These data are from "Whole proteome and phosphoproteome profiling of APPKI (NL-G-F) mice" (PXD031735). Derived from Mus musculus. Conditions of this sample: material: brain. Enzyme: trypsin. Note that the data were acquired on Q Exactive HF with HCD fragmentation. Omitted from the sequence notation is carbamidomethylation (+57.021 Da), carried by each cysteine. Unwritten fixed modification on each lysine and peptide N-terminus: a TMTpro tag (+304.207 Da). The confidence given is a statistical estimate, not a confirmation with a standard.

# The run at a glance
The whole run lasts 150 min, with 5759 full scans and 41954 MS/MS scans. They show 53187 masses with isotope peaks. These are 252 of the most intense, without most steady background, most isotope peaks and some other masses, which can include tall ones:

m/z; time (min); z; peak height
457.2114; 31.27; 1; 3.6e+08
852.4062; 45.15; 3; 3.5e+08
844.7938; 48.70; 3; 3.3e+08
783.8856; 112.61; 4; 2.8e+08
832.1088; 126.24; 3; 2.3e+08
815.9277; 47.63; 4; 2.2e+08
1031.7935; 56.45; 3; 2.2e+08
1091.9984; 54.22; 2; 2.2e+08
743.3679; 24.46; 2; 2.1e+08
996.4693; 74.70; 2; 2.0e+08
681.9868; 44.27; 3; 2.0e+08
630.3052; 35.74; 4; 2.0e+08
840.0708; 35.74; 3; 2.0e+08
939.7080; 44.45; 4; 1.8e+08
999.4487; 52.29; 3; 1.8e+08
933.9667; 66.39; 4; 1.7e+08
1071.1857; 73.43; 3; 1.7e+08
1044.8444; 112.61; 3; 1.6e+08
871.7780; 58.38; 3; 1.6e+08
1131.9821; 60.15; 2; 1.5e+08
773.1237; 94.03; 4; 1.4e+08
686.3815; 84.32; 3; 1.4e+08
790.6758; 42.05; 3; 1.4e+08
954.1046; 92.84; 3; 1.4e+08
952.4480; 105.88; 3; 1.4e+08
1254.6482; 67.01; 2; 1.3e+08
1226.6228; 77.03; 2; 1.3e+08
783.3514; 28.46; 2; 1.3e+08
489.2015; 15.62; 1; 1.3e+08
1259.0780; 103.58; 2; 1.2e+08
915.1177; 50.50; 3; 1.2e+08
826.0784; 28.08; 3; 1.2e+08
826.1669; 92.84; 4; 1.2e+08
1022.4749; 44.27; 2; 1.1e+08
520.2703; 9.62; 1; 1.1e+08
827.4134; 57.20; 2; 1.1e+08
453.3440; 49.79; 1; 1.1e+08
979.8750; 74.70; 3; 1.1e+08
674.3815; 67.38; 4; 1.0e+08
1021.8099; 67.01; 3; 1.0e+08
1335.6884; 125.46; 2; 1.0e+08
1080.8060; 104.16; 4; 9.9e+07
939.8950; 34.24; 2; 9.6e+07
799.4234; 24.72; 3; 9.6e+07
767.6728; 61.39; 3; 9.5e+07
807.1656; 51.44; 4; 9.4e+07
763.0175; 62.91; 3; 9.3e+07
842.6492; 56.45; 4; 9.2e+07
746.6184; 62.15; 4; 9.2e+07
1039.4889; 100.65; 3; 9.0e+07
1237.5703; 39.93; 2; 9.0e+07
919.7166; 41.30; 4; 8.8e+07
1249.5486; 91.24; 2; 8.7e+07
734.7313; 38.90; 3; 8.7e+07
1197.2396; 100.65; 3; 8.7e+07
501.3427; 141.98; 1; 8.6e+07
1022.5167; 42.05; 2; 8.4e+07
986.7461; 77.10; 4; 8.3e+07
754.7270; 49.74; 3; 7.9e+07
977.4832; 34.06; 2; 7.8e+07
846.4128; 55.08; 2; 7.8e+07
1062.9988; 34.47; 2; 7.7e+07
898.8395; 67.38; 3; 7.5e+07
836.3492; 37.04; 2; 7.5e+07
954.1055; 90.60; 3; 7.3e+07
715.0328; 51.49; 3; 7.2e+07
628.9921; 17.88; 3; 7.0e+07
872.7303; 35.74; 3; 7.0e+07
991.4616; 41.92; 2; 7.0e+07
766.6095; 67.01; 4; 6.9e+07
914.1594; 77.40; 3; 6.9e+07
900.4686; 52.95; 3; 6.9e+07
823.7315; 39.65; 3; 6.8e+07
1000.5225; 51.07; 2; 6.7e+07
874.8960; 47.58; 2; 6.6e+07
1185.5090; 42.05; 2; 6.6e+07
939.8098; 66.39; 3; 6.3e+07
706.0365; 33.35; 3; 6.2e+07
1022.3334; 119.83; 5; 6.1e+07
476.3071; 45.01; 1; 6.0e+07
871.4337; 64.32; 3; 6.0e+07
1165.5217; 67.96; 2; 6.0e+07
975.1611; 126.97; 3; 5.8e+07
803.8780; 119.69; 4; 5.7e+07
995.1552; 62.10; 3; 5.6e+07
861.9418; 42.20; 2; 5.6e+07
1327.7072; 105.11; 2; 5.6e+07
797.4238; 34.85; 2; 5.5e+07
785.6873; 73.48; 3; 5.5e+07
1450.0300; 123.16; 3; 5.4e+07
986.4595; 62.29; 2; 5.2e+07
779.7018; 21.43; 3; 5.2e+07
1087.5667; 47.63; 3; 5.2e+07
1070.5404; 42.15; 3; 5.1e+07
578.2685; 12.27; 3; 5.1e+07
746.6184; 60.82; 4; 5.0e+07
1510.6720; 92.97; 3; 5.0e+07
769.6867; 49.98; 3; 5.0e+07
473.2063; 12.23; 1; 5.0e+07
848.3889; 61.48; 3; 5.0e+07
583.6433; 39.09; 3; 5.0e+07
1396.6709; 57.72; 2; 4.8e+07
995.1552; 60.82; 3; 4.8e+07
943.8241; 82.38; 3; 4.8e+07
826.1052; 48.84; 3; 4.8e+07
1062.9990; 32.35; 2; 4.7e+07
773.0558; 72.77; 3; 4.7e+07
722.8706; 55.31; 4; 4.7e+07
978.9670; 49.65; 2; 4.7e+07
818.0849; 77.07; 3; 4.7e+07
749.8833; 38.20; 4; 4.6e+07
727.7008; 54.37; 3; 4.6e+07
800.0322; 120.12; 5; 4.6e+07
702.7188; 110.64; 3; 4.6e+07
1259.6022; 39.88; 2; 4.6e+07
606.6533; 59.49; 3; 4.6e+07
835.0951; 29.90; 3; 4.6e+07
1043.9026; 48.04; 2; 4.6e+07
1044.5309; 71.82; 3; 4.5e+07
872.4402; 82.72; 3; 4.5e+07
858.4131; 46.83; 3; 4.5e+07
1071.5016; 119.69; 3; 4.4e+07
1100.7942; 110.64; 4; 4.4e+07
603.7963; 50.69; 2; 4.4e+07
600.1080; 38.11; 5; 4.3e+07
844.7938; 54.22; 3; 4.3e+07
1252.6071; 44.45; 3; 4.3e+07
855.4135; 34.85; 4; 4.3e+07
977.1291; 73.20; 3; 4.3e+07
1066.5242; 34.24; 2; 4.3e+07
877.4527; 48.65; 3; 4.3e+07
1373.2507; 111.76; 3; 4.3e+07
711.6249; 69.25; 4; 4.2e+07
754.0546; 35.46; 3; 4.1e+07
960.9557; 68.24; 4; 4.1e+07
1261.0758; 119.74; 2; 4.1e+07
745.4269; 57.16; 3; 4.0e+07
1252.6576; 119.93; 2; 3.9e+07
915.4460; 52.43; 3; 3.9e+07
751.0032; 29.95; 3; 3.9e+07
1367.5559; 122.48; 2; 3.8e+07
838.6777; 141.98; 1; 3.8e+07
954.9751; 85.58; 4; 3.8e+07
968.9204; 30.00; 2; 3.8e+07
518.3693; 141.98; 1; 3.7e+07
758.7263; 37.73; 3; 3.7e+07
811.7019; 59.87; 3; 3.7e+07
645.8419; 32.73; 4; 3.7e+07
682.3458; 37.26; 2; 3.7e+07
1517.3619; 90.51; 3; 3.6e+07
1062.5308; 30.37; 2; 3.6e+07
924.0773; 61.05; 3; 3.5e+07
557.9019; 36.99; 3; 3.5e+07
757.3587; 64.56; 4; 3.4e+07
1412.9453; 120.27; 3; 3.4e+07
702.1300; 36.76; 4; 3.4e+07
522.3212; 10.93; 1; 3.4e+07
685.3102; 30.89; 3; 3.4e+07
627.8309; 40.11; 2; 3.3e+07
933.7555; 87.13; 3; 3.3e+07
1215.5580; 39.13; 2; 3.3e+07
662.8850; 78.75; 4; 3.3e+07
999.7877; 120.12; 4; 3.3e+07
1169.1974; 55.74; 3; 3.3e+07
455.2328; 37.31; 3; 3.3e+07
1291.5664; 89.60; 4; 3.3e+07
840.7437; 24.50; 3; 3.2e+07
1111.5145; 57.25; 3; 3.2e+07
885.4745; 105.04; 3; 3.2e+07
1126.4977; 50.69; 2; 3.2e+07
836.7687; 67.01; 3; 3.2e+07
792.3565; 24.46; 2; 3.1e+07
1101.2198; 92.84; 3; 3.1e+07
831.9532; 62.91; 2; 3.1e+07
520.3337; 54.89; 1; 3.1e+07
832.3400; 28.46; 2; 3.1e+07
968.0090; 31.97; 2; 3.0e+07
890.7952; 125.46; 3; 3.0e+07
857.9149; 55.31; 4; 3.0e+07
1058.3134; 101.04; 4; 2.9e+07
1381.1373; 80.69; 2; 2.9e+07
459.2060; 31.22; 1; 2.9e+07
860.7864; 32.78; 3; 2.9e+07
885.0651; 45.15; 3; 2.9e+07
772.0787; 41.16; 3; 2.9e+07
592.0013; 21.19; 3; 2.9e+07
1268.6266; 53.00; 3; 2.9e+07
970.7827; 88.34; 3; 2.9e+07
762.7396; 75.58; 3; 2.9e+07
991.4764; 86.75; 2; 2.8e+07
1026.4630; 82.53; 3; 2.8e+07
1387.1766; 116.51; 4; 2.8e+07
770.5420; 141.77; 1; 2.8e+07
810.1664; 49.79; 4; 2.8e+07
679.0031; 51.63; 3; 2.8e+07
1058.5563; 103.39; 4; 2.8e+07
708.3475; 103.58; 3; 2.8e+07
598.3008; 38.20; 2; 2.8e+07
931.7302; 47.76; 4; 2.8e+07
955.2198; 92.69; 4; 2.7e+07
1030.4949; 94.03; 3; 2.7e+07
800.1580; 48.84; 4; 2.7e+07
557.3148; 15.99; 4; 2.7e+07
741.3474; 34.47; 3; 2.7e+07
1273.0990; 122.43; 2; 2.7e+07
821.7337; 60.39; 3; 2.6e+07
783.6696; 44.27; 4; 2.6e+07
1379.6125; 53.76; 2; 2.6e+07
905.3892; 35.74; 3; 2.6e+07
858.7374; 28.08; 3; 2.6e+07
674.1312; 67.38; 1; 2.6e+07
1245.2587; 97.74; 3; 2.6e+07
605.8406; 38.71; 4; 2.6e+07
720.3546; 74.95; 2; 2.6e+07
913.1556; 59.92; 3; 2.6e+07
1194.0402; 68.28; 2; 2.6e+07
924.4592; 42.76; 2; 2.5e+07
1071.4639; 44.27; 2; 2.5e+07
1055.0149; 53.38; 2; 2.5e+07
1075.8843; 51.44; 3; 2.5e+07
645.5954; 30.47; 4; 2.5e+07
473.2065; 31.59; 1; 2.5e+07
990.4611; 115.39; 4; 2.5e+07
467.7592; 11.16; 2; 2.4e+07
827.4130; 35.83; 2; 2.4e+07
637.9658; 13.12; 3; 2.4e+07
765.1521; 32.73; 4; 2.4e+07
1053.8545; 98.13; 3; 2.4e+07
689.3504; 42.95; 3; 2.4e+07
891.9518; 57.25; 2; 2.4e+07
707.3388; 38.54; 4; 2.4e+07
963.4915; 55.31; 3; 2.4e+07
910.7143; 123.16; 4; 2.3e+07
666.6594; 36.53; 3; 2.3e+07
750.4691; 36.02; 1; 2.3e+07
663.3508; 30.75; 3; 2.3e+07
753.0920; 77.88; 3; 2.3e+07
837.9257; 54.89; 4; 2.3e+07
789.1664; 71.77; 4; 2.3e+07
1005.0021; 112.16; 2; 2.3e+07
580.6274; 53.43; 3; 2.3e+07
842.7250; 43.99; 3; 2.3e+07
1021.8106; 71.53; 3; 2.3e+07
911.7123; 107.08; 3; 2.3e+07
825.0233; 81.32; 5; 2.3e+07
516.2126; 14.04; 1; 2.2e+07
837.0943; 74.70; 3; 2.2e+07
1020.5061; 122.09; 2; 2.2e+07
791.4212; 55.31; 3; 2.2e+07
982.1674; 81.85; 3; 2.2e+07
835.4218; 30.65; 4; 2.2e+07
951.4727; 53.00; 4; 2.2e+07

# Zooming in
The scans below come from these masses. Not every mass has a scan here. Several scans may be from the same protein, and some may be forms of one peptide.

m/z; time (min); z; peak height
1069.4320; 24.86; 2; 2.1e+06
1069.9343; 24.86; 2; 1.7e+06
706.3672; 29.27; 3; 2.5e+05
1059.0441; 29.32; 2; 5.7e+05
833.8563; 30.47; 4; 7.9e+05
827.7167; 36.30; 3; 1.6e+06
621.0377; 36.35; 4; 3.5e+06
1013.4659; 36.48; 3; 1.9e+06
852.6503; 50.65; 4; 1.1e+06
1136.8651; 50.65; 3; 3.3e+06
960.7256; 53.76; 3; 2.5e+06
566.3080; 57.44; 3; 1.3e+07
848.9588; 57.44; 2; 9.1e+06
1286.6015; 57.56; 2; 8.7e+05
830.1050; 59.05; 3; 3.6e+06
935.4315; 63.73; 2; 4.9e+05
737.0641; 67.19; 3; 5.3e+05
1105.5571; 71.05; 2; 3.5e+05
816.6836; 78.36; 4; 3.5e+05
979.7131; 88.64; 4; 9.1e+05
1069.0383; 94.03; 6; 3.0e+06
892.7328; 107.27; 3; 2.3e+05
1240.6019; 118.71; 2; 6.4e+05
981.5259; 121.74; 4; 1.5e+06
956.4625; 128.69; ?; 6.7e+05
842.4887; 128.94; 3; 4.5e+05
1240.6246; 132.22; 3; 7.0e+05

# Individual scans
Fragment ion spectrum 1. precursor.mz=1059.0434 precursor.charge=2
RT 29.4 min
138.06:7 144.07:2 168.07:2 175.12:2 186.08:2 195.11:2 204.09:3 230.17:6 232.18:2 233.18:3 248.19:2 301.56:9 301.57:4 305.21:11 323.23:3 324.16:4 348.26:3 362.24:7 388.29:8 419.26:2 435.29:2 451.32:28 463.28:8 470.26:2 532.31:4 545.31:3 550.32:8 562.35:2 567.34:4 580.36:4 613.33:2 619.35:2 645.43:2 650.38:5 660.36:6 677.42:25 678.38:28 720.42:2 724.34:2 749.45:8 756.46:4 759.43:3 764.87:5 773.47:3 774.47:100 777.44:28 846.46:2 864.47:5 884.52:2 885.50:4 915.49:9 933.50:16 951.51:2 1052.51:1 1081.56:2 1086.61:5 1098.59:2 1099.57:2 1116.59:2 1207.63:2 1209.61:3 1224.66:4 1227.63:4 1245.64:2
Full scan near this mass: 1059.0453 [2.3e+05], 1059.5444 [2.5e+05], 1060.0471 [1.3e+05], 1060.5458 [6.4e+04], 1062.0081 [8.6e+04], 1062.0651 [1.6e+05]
Fragment matches:
y1+ +K: 451.32
y2+ +E: 580.36
y3+ +P: 677.42
y4+ +P: 774.47
y7+ +PSQ: 1086.61
b1+ +G: 362.24
b2+ +T: 463.28
b3+ +S: 550.32
b4+ +Q: 678.38
b5+ +V: 777.44
b6+ +S: 864.47
y2-H2O+: 562.35
y4-H2O+: 756.46
y5-H2O+: 884.52
y5-NH3+: 885.50
b3-H2O+: 532.31
b4-H2O+: 660.36
b5-H2O+: 759.43
b6-H2O+: 846.46
b7-H3PO4+: 933.50
b10-H3PO4+: 1245.64
a2+: 435.29
a4+: 650.38
a5+: 749.45
internal PP: 195.11
internal PPE: 324.16
tag ion: 305.21
Ranked matches: {"GTSQVSS(ph)PSQPPEK": 0.95}

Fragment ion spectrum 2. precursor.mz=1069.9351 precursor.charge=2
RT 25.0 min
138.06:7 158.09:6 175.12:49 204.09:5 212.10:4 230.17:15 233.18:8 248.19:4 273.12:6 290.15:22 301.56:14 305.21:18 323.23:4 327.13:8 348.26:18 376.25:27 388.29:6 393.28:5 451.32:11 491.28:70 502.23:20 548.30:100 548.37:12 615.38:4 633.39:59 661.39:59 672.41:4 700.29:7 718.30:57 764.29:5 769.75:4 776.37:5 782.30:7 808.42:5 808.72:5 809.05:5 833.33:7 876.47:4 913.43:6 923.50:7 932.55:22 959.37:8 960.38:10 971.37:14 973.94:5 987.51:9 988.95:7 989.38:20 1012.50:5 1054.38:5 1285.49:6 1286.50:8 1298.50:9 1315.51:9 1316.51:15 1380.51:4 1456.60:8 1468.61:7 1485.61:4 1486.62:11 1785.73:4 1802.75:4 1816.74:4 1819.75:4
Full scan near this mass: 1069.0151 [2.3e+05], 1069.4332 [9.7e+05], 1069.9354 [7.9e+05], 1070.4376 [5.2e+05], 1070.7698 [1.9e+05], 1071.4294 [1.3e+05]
Fragment matches:
y1+ +R: 175.12
y2+ +D: 290.15
y6+: 782.30
b1+ +A: 376.25
b2+ +D: 491.28
b3+ +G: 548.30
b4+ +I: 661.39
b7+ +PND: 987.51
y1-NH3+: 158.09
y2-NH3+: 273.12
y4-CH4SO+: 502.23
y6-CH4SO+: 718.30
y6-H2O+: 764.29
y7-CH4SO+: 833.33
a1+: 348.26
a4+: 633.39
internal PN: 212.10
internal PND: 327.13
tag ion: 305.21
Ranked matches: {"ADGIPNDS(ph)SDSEM(ox)EDR at M+1": 0.55, "ADGIPNDSS(ph)DSEM(ox)EDR at M+1": 0.30, "ADGIPNDSSDS(ph)EM(ox)EDR at M+1": 0.10}
The peaks do not settle the modification site.

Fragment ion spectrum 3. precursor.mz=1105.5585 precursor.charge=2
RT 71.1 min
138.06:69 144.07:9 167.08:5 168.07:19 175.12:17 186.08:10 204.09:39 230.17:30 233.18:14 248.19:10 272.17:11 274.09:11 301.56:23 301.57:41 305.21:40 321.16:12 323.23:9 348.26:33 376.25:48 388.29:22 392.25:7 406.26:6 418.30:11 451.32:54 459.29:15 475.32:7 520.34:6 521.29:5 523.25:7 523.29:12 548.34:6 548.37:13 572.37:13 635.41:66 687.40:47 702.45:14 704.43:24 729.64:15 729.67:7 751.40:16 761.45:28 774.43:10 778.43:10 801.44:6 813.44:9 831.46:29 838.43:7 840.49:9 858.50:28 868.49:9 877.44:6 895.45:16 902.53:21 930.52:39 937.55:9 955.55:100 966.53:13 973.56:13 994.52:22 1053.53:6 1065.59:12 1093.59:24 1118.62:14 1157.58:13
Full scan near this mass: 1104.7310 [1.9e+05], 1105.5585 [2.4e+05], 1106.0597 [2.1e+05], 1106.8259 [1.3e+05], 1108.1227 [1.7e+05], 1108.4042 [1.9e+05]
Fragment matches:
y1+ +K: 451.32
y3+ +PS: 635.41
y7+: 1053.53
b1+ +A: 376.25
b2+ +M(ox): 523.29
b4+ +LD: 751.40
b5+ +S: 838.43
b6+ +G: 895.45
b7+ +V: 994.52
b8+ +Y: 1157.58
y2-H2O+: 520.34
y4-H3PO4+: 704.43
y5-H3PO4+: 761.45
y6-H3PO4+: 858.50
y7-H3PO4+: 955.55
y8-H3PO4+: 1118.62
b2-CH4SO+: 459.29
b3-CH4SO+: 572.37
b4-CH4SO+: 687.40
b5-CH4SO+: 774.43
b6-CH4SO+: 831.46
b6-H2O+: 877.44
b7-CH4SO+: 930.52
b8-CH4SO+: 1093.59
a1+: 348.26
a7+: 966.53
tag ion: 305.21
Ranked matches: {"AM(ox)LDSGVYPPGS(ph)PSK": 0.98}

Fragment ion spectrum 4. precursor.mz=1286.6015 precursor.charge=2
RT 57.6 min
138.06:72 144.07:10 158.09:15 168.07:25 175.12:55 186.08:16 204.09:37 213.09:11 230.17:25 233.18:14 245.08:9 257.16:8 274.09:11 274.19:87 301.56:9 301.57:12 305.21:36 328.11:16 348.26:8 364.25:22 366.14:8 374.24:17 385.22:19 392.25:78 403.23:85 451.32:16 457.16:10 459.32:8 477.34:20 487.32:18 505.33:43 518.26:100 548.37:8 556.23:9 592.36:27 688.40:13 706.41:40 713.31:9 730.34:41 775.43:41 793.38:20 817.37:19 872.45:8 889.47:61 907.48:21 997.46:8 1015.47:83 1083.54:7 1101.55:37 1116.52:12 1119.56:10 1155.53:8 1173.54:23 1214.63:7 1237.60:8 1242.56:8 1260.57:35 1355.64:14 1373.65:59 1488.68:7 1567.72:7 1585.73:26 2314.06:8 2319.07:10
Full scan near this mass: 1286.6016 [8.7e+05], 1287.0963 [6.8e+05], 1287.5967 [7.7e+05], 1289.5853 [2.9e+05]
Fragment matches:
y1+ +R: 175.12
y2+ +V: 274.19
y3+ +E: 403.23
y4+ +D: 518.26
y6+ +PD: 730.34
y7+ +S: 817.37
y9+ +PT: 1015.47
y10+ +T: 1116.52
y11+ +G: 1173.54
y12+ +S: 1260.57
y13+ +I: 1373.65
y14+ +D: 1488.68
y15+ +P: 1585.73
b1+ +S: 392.25
b2+ +L: 505.33
b3+ +S: 592.36
b4+ +N: 706.41
y1-NH3+: 158.09
y2-NH3+: 257.16
y3-H2O+: 385.22
y6-NH3+: 713.31
y9-H2O+: 997.46
y11-H2O+: 1155.53
y12-H2O+: 1242.56
y13-H2O+: 1355.64
y15-H2O+: 1567.72
b2-H2O+: 487.32
b4-H2O+: 688.40
b5-H3PO4+: 775.43
b6-H3PO4+: 889.47
b8-H3PO4+: 1101.55
b9-H3PO4+: 1214.63
a1+: 364.25
a2+: 477.34
precursor-H3PO4++: 1237.60
internal PD: 213.09
internal DE: 245.08
internal PDD: 328.11
internal PDDE: 457.16
internal PDDEV: 556.23
tag ion: 305.21
Ranked matches: {"SLSNS(ph)NPDISGTPTSPDDEVR": 0.90}

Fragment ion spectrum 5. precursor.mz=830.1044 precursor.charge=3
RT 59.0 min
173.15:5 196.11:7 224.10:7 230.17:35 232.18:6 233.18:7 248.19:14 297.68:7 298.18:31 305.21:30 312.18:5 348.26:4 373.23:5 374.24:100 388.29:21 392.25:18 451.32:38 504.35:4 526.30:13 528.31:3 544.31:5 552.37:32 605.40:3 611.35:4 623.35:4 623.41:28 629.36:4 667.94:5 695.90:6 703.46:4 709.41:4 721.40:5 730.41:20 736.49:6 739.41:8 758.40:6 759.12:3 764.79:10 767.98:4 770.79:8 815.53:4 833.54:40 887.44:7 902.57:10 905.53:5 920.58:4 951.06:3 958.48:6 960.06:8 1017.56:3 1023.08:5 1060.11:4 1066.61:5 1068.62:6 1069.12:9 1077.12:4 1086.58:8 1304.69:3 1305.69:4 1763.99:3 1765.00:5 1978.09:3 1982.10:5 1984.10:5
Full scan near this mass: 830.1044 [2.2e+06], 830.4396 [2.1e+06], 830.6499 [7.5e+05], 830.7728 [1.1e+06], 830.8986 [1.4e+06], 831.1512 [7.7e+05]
Fragment matches:
y1+ +K: 451.32
y2+ +T: 552.37
y3+ +A: 623.41
y4+ +L: 736.49
y5+ +P: 833.54
y3-H2O+: 605.40
y5-H2O+: 815.53
y6-H3PO4+: 902.57
y7-H3PO4++: 667.94
y8-H3PO4++: 703.46
y9-H3PO4++: 767.98
y13-H3PO4++: 960.06
b3-H3PO4+: 528.31
b4-H3PO4+: 629.36
b5-H3PO4+: 758.40
b6-H3PO4+: 887.44
b7-H3PO4+: 958.48
b8-H3PO4++: 695.90
tag ion: 305.21
Ranked matches: {"S(ph)PGTEEAKS(ph)PLATK": 0.95}

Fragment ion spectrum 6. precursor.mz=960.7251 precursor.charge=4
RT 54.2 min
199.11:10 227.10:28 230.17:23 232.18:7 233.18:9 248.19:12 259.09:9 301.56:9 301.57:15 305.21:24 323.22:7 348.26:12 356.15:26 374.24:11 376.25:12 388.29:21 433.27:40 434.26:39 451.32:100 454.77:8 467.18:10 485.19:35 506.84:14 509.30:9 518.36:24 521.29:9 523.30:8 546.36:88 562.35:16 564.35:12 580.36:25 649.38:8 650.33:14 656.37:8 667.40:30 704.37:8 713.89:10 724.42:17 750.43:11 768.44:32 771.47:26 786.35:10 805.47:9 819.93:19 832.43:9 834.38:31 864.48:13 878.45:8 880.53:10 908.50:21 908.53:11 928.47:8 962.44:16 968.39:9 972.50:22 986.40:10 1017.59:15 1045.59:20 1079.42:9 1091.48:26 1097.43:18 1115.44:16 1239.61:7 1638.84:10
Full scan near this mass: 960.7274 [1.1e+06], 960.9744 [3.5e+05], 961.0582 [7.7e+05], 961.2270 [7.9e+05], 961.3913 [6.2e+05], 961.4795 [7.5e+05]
Fragment matches:
y1+ +K: 451.32
y3++ +EK: 506.84
y4++ +D: 564.35
b1+ +A: 376.25
b2+ +G: 433.27
b3+ +I: 546.36
b5+ +PQ: 771.47
b6+ +H: 908.53
b6++: 454.77
b7+ +H: 1045.59
b7++: 523.30
y6-H3PO4++: 656.37
y7-H3PO4++: 713.89
y9-H3PO4+: 1638.84
y9-H3PO4++: 819.93
a1+: 348.26
a3+: 518.36
a6+: 880.53
a7+: 1017.59
tag ion: 305.21
Ranked matches: {"AGIPQHHPPM(ox)AQNLQYPDDS(ph)DDEKK": 0.99}

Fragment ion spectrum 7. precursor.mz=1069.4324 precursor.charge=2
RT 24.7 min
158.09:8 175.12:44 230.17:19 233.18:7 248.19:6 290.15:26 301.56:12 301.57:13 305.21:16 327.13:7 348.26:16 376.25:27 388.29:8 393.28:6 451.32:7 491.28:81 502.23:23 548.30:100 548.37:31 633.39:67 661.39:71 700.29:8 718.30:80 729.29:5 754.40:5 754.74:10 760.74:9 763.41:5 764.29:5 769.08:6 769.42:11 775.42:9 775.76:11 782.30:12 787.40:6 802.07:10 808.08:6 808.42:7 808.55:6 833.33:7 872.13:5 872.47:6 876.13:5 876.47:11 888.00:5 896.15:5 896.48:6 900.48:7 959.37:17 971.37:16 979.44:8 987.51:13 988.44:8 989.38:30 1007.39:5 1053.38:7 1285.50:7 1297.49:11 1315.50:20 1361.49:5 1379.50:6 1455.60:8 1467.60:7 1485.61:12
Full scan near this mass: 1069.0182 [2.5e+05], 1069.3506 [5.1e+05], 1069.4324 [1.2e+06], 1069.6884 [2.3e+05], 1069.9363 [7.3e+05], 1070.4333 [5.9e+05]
Fragment matches:
y1+ +R: 175.12
y2+ +D: 290.15
y6+: 782.30
b1+ +A: 376.25
b2+ +D: 491.28
b3+ +G: 548.30
b4+ +I: 661.39
b7+ +PND: 987.51
y1-NH3+: 158.09
y4-CH4SO+: 502.23
y6-CH4SO+: 718.30
y6-H2O+: 764.29
y7-CH4SO+: 833.33
y9-H3PO4+: 1053.38
y12-H3PO4+: 1379.50
a1+: 348.26
a4+: 633.39
internal PND: 327.13
tag ion: 305.21
Ranked matches: {"ADGIPNDS(ph)SDSEM(ox)EDR": 0.50, "ADGIPNDSS(ph)DSEM(ox)EDR": 0.35, "ADGIPNDSSDS(ph)EM(ox)EDR": 0.15}
The peaks do not settle the modification site.

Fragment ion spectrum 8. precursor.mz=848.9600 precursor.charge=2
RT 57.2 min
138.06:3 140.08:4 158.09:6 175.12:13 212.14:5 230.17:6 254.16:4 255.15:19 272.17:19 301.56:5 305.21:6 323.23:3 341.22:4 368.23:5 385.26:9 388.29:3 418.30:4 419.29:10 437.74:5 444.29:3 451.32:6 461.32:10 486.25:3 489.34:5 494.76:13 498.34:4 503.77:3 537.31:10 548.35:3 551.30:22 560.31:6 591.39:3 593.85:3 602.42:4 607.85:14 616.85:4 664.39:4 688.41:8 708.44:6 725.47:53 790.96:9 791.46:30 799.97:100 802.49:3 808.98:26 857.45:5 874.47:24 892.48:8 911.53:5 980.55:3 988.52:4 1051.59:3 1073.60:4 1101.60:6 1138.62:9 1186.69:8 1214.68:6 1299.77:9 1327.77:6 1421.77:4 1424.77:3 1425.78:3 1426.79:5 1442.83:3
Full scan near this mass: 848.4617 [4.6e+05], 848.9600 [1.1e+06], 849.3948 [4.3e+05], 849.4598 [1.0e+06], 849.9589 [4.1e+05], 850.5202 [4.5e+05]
Fragment matches:
y1+ +R: 175.12
y2+ +P: 272.17
y3+ +L: 385.26
y4+ +I: 498.34
y6+ +NL: 725.47
y8+ +AD: 911.53
b1+ +R: 461.32
b2+ +S: 548.35
y1-NH3+: 158.09
y2-H2O+: 254.16
y2-NH3+: 255.15
y3-NH3+: 368.23
y6-NH3+: 708.44
y9-H3PO4+: 980.55
y10-H3PO4+: 1051.59
y11-H3PO4+: 1138.62
b4-H3PO4+: 688.41
b6-H3PO4+: 874.47
b6-H3PO4++: 437.74
b7-H3PO4+: 988.52
b7-H3PO4++: 494.76
b8-H3PO4+: 1101.60
b8-H3PO4++: 551.30
b9-H3PO4+: 1214.68
b9-H3PO4++: 607.85
b10-H3PO4+: 1327.77
b10-H3PO4++: 664.39
a3+: 591.39
precursor-H3PO4++: 799.97
internal NLI: 341.22
tag ion: 305.21
Ranked matches: {"RSAS(ph)ADNLILPR": 0.99}

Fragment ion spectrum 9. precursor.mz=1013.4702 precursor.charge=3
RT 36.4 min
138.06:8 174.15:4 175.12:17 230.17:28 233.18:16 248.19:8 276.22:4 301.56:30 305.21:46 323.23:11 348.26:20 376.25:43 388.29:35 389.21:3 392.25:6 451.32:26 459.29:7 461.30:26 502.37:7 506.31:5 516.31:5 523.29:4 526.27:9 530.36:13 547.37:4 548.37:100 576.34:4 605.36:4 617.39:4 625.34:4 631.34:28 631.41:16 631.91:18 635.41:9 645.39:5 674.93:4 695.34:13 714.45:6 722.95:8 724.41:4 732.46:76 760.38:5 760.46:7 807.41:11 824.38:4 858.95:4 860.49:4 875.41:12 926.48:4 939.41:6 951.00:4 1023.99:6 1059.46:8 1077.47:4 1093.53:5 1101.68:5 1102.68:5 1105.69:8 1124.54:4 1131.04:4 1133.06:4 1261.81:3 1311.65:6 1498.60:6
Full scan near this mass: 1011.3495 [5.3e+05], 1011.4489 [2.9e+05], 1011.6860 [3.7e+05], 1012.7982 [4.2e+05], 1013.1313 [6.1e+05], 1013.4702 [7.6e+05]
Fragment matches: no ion series assigned
Ranked matches: unknown

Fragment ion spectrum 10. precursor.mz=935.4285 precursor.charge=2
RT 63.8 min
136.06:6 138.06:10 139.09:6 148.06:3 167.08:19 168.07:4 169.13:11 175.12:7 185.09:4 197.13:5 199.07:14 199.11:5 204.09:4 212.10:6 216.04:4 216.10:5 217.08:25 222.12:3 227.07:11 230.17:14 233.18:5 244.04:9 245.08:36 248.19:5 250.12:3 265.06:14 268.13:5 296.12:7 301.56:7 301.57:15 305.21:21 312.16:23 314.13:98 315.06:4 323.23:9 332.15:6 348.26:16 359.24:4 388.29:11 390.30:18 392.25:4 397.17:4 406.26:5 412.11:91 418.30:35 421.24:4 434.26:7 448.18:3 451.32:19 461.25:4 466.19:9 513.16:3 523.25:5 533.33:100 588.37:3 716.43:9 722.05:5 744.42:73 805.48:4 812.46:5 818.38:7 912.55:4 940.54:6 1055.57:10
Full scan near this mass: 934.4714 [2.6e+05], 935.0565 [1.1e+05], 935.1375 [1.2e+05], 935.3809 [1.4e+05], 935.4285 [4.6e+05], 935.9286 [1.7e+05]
Fragment matches:
y1+ +E: 148.06
y2+ +S(ph): 315.06
y3+ +P: 412.11
y4+ +T: 513.16
b1+ +I: 418.30
b2+ +D: 533.33
b4+ +PN: 744.42
b6+ +PV: 940.54
b7+ +D: 1055.57
y2-H3PO4+: 217.08
y3-H3PO4+: 314.13
a1+: 390.30
a4+: 716.43
a6+: 912.55
internal PV-CO: 169.13
internal PV: 197.13
internal TP: 199.11
internal PN: 212.10
internal SQ: 216.10
internal PS(ph): 265.06
internal PVD: 312.16
internal PNPVD: 523.25
tag ion: 305.21
Ranked matches: {"IDPNPVDSQSTPS(ph)E": 0.95}

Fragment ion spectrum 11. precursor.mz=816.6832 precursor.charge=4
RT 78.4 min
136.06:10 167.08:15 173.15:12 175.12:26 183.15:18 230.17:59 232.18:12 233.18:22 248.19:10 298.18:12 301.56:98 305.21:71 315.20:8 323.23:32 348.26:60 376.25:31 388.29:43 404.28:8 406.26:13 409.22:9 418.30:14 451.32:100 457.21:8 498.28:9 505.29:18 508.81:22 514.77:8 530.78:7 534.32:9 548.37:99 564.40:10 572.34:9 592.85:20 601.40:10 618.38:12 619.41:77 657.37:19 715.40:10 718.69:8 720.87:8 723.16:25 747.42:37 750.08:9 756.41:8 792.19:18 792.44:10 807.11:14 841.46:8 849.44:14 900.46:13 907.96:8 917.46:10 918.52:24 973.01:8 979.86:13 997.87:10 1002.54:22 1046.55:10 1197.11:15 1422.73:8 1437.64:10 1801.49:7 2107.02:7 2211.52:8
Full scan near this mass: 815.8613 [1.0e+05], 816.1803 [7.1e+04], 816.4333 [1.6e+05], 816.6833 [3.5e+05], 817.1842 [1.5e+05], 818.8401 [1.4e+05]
Fragment matches:
y1+ +K: 451.32
y2+ +P: 548.37
y3+ +A: 619.41
y6+ +PSD: 918.52
b1+ +A: 376.25
b2+ +E: 505.29
b3+ +L: 618.38
b4+ +E: 747.42
b6++ +LR: 508.81
y3-H2O+: 601.40
b8-H3PO4++: 592.85
b9-H3PO4++: 657.37
b13-H3PO4++: 907.96
a1+: 348.26
tag ion: 305.21
Ranked matches: {"AELELRVS(ph)ENEEEKPSDAPK at M+1": 0.99}

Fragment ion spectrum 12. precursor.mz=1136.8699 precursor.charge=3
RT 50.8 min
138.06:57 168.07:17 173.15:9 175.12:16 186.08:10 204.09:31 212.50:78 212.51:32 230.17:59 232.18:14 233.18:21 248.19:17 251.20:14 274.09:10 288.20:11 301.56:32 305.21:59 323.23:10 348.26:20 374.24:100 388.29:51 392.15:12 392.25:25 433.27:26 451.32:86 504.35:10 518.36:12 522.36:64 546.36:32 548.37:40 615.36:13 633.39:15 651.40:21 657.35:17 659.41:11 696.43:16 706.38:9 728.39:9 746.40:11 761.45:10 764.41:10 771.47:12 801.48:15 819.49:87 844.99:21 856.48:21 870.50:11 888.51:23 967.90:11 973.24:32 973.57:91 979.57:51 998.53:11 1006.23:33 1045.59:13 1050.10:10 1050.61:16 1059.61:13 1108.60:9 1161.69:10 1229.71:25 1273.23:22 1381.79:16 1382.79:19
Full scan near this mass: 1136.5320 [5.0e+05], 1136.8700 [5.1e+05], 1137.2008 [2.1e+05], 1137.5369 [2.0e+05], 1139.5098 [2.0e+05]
Fragment matches:
y1+ +K: 451.32
b2+ +AG: 433.27
b3+ +I: 546.36
b5+ +PQ: 771.47
b7+ +HH: 1045.59
a1+: 348.26
a3+: 518.36
tag ion: 305.21
Ranked matches: {"AGIPQHHPPM(ox)AQNLQYPDDS(ph)DDEK at M+1": 0.20, "S(ph)GFRFSSWSEGEEHGHSSGGSRGPAK": 0.15, "AGIPQHHPPM(ox)AQNLQY(ph)PDDSDDEK at M+1": 0.15}

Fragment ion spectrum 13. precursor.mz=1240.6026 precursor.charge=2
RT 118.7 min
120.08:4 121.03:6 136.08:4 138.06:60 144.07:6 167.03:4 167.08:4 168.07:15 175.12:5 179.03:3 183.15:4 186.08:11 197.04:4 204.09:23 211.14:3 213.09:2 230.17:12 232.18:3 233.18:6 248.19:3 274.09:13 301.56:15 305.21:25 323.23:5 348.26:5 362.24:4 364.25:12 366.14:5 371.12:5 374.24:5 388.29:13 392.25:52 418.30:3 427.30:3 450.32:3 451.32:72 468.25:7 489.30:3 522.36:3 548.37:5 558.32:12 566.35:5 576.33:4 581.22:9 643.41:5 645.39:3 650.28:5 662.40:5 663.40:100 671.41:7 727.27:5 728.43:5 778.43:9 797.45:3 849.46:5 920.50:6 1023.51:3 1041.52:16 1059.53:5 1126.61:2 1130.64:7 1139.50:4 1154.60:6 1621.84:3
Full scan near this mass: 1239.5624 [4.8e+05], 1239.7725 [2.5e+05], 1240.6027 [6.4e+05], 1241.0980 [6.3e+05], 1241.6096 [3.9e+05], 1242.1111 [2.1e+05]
Fragment matches:
y1+ +K: 451.32
y2+ +D: 566.35
y3+ +P: 663.40
y4+ +D: 778.43
y5+ +A: 849.46
y6+ +A: 920.50
y8+ +PL: 1130.64
b1+ +S: 392.25
b2+ +P: 489.30
y3-H2O+: 645.39
b3-H3PO4+: 558.32
b4-H3PO4+: 671.41
b5-H3PO4+: 728.43
b8-H3PO4+: 1139.50
a1+: 364.25
internal LP-CO: 183.15
internal LP: 211.14
internal DP: 213.09
internal PLAAD: 468.25
tag ion: 305.21
Ranked matches: {"SPS(ph)LGS(ph)EDLPLAADPDK": 0.98}

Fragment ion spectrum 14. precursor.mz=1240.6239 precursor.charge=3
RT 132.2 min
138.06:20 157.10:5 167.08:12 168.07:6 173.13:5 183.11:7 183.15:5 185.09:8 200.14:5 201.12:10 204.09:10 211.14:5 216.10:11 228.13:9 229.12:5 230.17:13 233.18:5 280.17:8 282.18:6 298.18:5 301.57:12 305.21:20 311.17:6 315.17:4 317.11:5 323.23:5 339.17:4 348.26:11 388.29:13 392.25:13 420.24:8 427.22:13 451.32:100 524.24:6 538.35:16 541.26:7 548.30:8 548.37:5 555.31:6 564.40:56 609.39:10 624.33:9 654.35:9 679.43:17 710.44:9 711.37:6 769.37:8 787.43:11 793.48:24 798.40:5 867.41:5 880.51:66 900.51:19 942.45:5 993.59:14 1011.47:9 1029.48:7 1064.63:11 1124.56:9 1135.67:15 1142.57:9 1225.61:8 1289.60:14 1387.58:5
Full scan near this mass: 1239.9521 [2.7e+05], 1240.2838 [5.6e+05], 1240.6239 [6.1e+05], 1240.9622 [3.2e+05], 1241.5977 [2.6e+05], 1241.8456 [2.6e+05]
Fragment matches:
y1+ +K: 451.32
y2+ +L: 564.40
y3+ +D: 679.43
y4+ +N: 793.48
y5+ +S: 880.51
y6+ +I: 993.59
y7+ +A: 1064.63
y8+ +A: 1135.67
b1+ +S: 392.25
b2+ +Y: 555.31
b10+: 1387.58
b3-H3PO4+: 624.33
b4-H3PO4+: 711.37
b5-H3PO4+: 798.40
b7-H3PO4+: 942.45
b8-H3PO4+: 1029.48
b9-H3PO4+: 1142.57
b10-H3PO4+: 1289.60
internal PS-CO: 157.10
internal PS-H2O: 167.08
internal SL-CO: 173.13
internal SL-H2O: 183.11
internal PS: 185.09
internal NL-CO: 200.14
internal SL: 201.12
internal SQ: 216.10
internal NL: 228.13
internal LD: 229.12
internal PSL-H2O: 280.17
internal PSL: 298.18
internal SQV: 315.17
internal SND: 317.11
internal PSLE: 427.22
internal PSLEN: 541.26
internal PSLENL: 654.35
tag ion: 305.21
Ranked matches: {"SYS(ph)SSSGSLM(ox)PSLENLDLSQVAAISNDLK at M+2": 0.35, "SYSS(ph)SSGSLM(ox)PSLENLDLSQVAAISNDLK at M+2": 0.20, "SYSSS(ph)SGSLM(ox)PSLENLDLSQVAAISNDLK at M+2": 0.15, "SYSSSS(ph)GSLM(ox)PSLENLDLSQVAAISNDLK at M+2": 0.15}
The peaks do not settle the modification site.

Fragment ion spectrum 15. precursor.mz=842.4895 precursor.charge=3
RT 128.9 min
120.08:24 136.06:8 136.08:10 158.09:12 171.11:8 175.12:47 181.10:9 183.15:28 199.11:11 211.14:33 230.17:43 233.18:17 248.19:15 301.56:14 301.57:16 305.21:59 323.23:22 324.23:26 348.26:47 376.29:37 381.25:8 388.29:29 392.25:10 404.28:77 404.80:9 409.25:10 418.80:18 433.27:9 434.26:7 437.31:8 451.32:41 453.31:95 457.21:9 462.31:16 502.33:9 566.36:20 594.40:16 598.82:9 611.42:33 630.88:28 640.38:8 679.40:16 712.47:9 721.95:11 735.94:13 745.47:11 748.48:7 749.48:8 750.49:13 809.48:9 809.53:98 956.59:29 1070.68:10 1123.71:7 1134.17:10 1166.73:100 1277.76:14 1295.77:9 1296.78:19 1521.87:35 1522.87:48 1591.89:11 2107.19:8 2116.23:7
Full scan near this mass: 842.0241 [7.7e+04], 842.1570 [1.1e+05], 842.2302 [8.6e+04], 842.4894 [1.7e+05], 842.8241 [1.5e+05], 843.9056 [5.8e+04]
Fragment matches:
y1+ +R: 175.12
y5+: 611.42
y6+ +T: 712.47
y7+ +P: 809.53
y8+ +F: 956.59
y10+ +PL: 1166.73
y11+ +E: 1295.77
y13+ +PE: 1521.87
b1+ +V: 404.28
b2++ +K: 418.80
y1-NH3+: 158.09
y5-NH3+: 594.40
y11-H2O+: 1277.76
b3-H3PO4++: 453.31
b5-H3PO4++: 566.36
b6-H3PO4++: 630.88
b7-H3PO4++: 679.40
b8-H3PO4++: 735.94
a1+: 376.29
internal PT-CO: 171.11
internal PT-H2O: 181.10
internal PL-CO: 183.15
internal PT: 199.11
internal PL: 211.14
internal PLL: 324.23
internal PTPL: 409.25
internal PLLL: 437.31
immonium F: 120.08
tag ion: 305.21
y11+ iso1: 1296.78
y13+ iso1: 1522.87
Ranked matches: {"VKS(ph)PEEPLFPTPLLLR at M+1": 0.99}

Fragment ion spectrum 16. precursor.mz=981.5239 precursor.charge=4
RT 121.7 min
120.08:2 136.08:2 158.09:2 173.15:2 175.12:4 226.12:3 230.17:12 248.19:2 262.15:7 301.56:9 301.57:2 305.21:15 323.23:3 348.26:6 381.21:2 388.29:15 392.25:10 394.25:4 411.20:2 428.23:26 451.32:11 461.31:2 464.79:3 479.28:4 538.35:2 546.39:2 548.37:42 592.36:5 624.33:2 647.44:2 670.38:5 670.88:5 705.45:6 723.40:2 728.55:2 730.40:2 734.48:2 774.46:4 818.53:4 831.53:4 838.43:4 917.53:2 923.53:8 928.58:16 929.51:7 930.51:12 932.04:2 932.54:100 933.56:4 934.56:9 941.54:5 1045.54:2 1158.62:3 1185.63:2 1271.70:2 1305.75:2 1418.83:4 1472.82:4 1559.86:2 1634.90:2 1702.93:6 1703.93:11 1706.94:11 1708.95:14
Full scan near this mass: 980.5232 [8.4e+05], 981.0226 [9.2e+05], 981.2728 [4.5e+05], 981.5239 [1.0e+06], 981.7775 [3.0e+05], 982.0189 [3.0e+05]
Fragment matches:
y1+ +K: 451.32
y2+ +P: 548.37
y3+ +V: 647.44
y4+ +S: 734.48
y5+ +P: 831.53
y6+ +P: 928.58
y6++: 464.79
b1+ +S: 392.25
y21-H3PO4++: 1634.90
b3-H3PO4+: 624.33
b4-H3PO4+: 723.40
b5-H3PO4+: 838.43
internal PPSV: 381.21
immonium Y: 136.08
tag ion: 305.21
Ranked matches: {"SYS(ph)VDKS(ph)PQDEGLCLLKPPSVPK at M+2": 0.95}

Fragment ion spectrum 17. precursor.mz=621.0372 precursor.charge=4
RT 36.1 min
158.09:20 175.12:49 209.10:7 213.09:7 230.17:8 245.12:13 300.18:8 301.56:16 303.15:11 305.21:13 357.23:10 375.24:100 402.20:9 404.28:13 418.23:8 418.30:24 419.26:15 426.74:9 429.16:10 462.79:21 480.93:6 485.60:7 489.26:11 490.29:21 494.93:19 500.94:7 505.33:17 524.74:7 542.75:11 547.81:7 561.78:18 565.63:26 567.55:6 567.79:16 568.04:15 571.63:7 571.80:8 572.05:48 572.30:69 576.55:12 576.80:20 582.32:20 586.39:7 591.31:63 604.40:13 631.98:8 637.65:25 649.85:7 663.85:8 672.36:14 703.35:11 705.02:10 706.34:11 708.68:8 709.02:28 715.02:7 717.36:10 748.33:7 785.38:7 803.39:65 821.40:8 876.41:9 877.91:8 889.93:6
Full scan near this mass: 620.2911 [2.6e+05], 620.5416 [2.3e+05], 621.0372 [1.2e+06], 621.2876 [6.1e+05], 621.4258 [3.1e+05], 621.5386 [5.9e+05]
Fragment matches:
y1+ +R: 175.12
y3+ +LS: 375.24
y5+ +TD: 591.31
y6+ +D: 706.34
y7+ +P: 803.39
y7++: 402.20
y9++ +YR: 561.78
b1+ +N: 419.26
b2+ +A: 490.29
y1-NH3+: 158.09
y2-NH3+: 245.12
y3-H2O+: 357.23
y7-H2O+: 785.38
y12-H3PO4++: 717.36
b5-H3PO4++: 426.74
b7-H3PO4++: 547.81
internal PDTD: 429.16
tag ion: 305.21
Ranked matches: {"NAHS(ph)RLES(ph)YRPDTDLSR": 0.95}

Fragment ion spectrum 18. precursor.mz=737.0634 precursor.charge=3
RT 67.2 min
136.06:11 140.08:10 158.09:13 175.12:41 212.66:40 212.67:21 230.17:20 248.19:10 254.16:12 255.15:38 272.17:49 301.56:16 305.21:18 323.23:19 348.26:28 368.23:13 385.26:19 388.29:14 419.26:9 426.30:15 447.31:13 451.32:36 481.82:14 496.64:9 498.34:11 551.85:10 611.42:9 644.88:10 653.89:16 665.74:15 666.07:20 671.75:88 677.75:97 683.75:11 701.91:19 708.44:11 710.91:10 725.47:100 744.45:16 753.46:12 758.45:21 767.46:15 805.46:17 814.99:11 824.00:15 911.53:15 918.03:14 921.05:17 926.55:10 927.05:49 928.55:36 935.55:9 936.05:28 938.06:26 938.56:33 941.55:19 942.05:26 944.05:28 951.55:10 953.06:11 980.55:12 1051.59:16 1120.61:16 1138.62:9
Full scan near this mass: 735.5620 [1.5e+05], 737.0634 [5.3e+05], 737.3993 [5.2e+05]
Compared with scan 8, the neutral mass is about 512.26 Da heavier. Recurring here: that scan's y1+, y2+, y3+, y4+, y6+ and y8+.
Fragment matches:
y1+ +R: 175.12
y2+ +P: 272.17
y3+ +L: 385.26
y4+ +I: 498.34
y5+ +L: 611.42
y6+ +N: 725.47
y8+ +AD: 911.53
b2++ +KR: 447.31
y1-NH3+: 158.09
y2-H2O+: 254.16
y2-NH3+: 255.15
y3-NH3+: 368.23
y6-NH3+: 708.44
y9-H3PO4+: 980.55
y10-H3PO4+: 1051.59
b3-H3PO4++: 481.82
tag ion: 305.21
Ranked matches: {"KRS(ph)AS(ph)ADNLILPR": 0.99}

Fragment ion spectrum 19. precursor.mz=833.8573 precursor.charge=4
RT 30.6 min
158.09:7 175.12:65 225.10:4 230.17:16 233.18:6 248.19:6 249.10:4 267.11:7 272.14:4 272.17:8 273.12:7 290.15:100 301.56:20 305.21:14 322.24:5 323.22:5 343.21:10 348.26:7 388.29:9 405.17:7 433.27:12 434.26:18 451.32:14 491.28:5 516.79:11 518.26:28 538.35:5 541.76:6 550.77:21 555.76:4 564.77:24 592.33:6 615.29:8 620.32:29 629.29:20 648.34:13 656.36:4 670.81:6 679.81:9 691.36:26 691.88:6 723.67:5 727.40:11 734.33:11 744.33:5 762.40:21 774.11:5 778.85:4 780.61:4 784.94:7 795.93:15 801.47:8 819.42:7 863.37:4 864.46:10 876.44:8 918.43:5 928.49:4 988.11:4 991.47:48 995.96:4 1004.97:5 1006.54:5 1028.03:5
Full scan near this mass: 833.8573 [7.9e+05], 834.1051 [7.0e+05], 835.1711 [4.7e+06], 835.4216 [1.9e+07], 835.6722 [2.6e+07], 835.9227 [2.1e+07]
Fragment matches:
y1+ +R: 175.12
y2+ +D: 290.15
y3+ +D: 405.17
y4+ +I: 518.26
y6+ +TD: 734.33
y7+ +E: 863.37
y8++ +K: 648.34
b1+ +E: 434.26
b2+ +G: 491.28
b3+ +E: 620.32
b4+ +A: 691.36
b5+ +A: 762.40
b6+ +G: 819.42
b7+ +G: 876.44
b8+ +D: 991.47
b9++ +H: 564.77
b10++ +E: 629.29
b11++ +T: 679.81
b12++ +E: 744.33
y1-NH3+: 158.09
y2-H2O+: 272.14
y2-NH3+: 273.12
b9-H2O++: 555.76
b11-H2O++: 670.81
b13-H3PO4++: 778.85
a3+: 592.33
internal HE-H2O: 249.10
internal HE: 267.11
tag ion: 305.21
Ranked matches: {"EGEAAGGDHETES(ph)TS(ph)DKETDIDDR": 0.45, "EGEAAGGDHETES(ph)T(ph)SDKETDIDDR": 0.30, "EGEAAGGDHETEST(ph)S(ph)DKETDIDDR": 0.10, "EGEAAGGDHET(ph)ESTS(ph)DKETDIDDR": 0.05}
The peaks do not settle the modification site.

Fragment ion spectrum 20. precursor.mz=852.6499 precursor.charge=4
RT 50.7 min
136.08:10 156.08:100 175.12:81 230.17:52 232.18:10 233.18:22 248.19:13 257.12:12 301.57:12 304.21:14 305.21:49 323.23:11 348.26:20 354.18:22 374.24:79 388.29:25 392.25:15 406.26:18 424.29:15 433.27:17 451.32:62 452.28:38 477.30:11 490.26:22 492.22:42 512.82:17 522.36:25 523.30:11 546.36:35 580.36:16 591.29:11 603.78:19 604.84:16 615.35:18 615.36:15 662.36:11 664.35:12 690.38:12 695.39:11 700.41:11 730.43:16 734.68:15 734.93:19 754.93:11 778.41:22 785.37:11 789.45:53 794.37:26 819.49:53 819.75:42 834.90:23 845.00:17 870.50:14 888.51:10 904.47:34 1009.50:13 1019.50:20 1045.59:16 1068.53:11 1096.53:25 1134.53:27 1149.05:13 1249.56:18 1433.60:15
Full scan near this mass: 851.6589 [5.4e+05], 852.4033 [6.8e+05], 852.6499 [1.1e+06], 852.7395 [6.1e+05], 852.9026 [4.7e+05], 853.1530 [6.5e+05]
Fragment matches:
y1+ +K: 451.32
y2+ +E: 580.36
y3+ +D: 695.39
b2+ +AG: 433.27
b3+ +I: 546.36
b7+: 1045.59
b7++: 523.30
y8-H3PO4++: 603.78
a1+: 348.26
immonium Y: 136.08
tag ion: 305.21
Ranked matches: {"AGIPQHHPPM(ox)AQNLQYPDDS(ph)DDEK": 0.45, "AGIPQHHPPM(ox)AQNLQY(ph)PDDSDDEK": 0.45}
The peaks do not settle the modification site.

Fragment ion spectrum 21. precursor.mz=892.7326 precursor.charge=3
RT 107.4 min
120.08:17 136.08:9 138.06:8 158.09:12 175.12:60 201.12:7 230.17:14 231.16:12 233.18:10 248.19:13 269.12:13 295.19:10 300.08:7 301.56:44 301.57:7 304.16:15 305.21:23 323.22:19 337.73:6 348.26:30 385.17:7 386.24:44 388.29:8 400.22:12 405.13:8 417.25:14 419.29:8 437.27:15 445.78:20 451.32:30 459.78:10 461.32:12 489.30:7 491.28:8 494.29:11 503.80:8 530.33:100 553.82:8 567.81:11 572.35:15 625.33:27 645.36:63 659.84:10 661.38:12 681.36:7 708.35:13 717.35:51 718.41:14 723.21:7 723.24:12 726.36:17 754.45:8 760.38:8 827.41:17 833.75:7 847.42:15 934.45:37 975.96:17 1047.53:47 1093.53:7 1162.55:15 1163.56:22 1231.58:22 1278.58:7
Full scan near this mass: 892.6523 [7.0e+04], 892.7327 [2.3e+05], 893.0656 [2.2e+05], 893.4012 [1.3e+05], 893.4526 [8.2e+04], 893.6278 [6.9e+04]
Fragment matches:
y1+ +R: 175.12
y2+ +E: 304.16
y3+ +L: 417.25
y4+ +I: 530.33
y5+ +D: 645.36
y6+ +D: 760.38
y7+ +S: 847.42
y8+ +S: 934.45
y9+ +L: 1047.53
y10+ +D: 1162.55
b1+ +R: 461.32
b1++: 231.16
b2++ +Q: 295.19
y1-NH3+: 158.09
y3-NH3+: 400.22
y11-H3PO4+: 1231.58
b2-NH3+: 572.35
b4-H3PO4++: 386.24
b5-H3PO4++: 459.78
b7-H3PO4++: 567.81
b8-H3PO4++: 625.33
internal LS: 201.12
internal SSDD: 405.13
immonium F: 120.08
tag ion: 305.21
Ranked matches: {"RQLS(ph)FSEDS(ph)DLSSDDILER": 0.99}

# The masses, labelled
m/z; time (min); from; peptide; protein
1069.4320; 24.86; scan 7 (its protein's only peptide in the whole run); ADGIPNDS(ph)SDSEM(ox)EDR (site uncertain); Ythdc2 (rests on one peptide)
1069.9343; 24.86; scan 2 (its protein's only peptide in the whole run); ADGIPNDS(ph)SDSEM(ox)EDR at M+1 (site uncertain); Ythdc2 (rests on one peptide)
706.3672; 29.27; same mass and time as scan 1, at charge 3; GTSQVSS(ph)PSQPPEK; Mical3
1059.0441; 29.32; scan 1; GTSQVSS(ph)PSQPPEK; Mical3
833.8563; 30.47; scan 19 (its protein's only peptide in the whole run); EGEAAGGDHETES(ph)TS(ph)DKETDIDDR (site uncertain); Cds1 (rests on one peptide)
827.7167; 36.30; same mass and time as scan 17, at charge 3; NAHS(ph)RLES(ph)YRPDTDLSR; Ccny
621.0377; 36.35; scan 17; NAHS(ph)RLES(ph)YRPDTDLSR; Ccny
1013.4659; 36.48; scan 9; unknown; -
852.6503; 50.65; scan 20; AGIPQHHPPM(ox)AQNLQYPDDS(ph)DDEK (site uncertain); Nectin1
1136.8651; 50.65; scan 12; AGIPQHHPPM(ox)AQNLQYPDDS(ph)DDEK at M+1 (only a guess); Nectin1, if the peptide is right
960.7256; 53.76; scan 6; AGIPQHHPPM(ox)AQNLQYPDDS(ph)DDEKK; Nectin1
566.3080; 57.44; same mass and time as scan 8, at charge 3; RSAS(ph)ADNLILPR; Ccny
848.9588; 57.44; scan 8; RSAS(ph)ADNLILPR; Ccny
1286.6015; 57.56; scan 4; SLSNS(ph)NPDISGTPTSPDDEVR; Dock7
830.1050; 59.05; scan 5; S(ph)PGTEEAKS(ph)PLATK; Mical3
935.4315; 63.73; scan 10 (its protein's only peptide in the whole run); IDPNPVDSQSTPS(ph)E; Tiprl (rests on one peptide)
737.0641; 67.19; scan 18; KRS(ph)AS(ph)ADNLILPR; Ccny
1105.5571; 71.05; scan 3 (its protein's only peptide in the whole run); AM(ox)LDSGVYPPGS(ph)PSK; Snapin (rests on one peptide)
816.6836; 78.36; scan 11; AELELRVS(ph)ENEEEKPSDAPK at M+1; Mical3
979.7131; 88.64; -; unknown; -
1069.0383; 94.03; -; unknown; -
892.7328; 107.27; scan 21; RQLS(ph)FSEDS(ph)DLSSDDILER; Mical3
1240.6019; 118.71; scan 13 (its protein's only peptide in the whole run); SPS(ph)LGS(ph)EDLPLAADPDK; Hivep2 (rests on one peptide)
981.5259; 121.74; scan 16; SYS(ph)VDKS(ph)PQDEGLCLLKPPSVPK at M+2; Mical3
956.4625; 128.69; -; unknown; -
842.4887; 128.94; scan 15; VKS(ph)PEEPLFPTPLLLR at M+1; Mical3
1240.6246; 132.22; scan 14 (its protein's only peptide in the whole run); SYS(ph)SSSGSLM(ox)PSLENLDLSQVAAISNDLK at M+2 (site uncertain); Nefl (rests on one peptide)

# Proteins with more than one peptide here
- Scans 1, 5, 11, 15, 16 and 21: 6 peptides of [F-actin]-monooxygenase MICAL3 (Mical3, Q8CJ19). These scans cover residues 1124-1143, 1148-1161, 1171-1200, 1363-1385 and 1780-1798 of its 1993 residues.
- Scans 6 and 20: 2 peptides of Nectin-1 (Nectin1, Q9JKF6). These scans cover residues 402-426 of its 515 residues. Scan 12 may belong here too.
- Scans 8, 17 and 18: 3 peptides of Cyclin-Y (Ccny, Q8BGU5). These scans cover residues 18-34 and 322-334 of its 341 residues.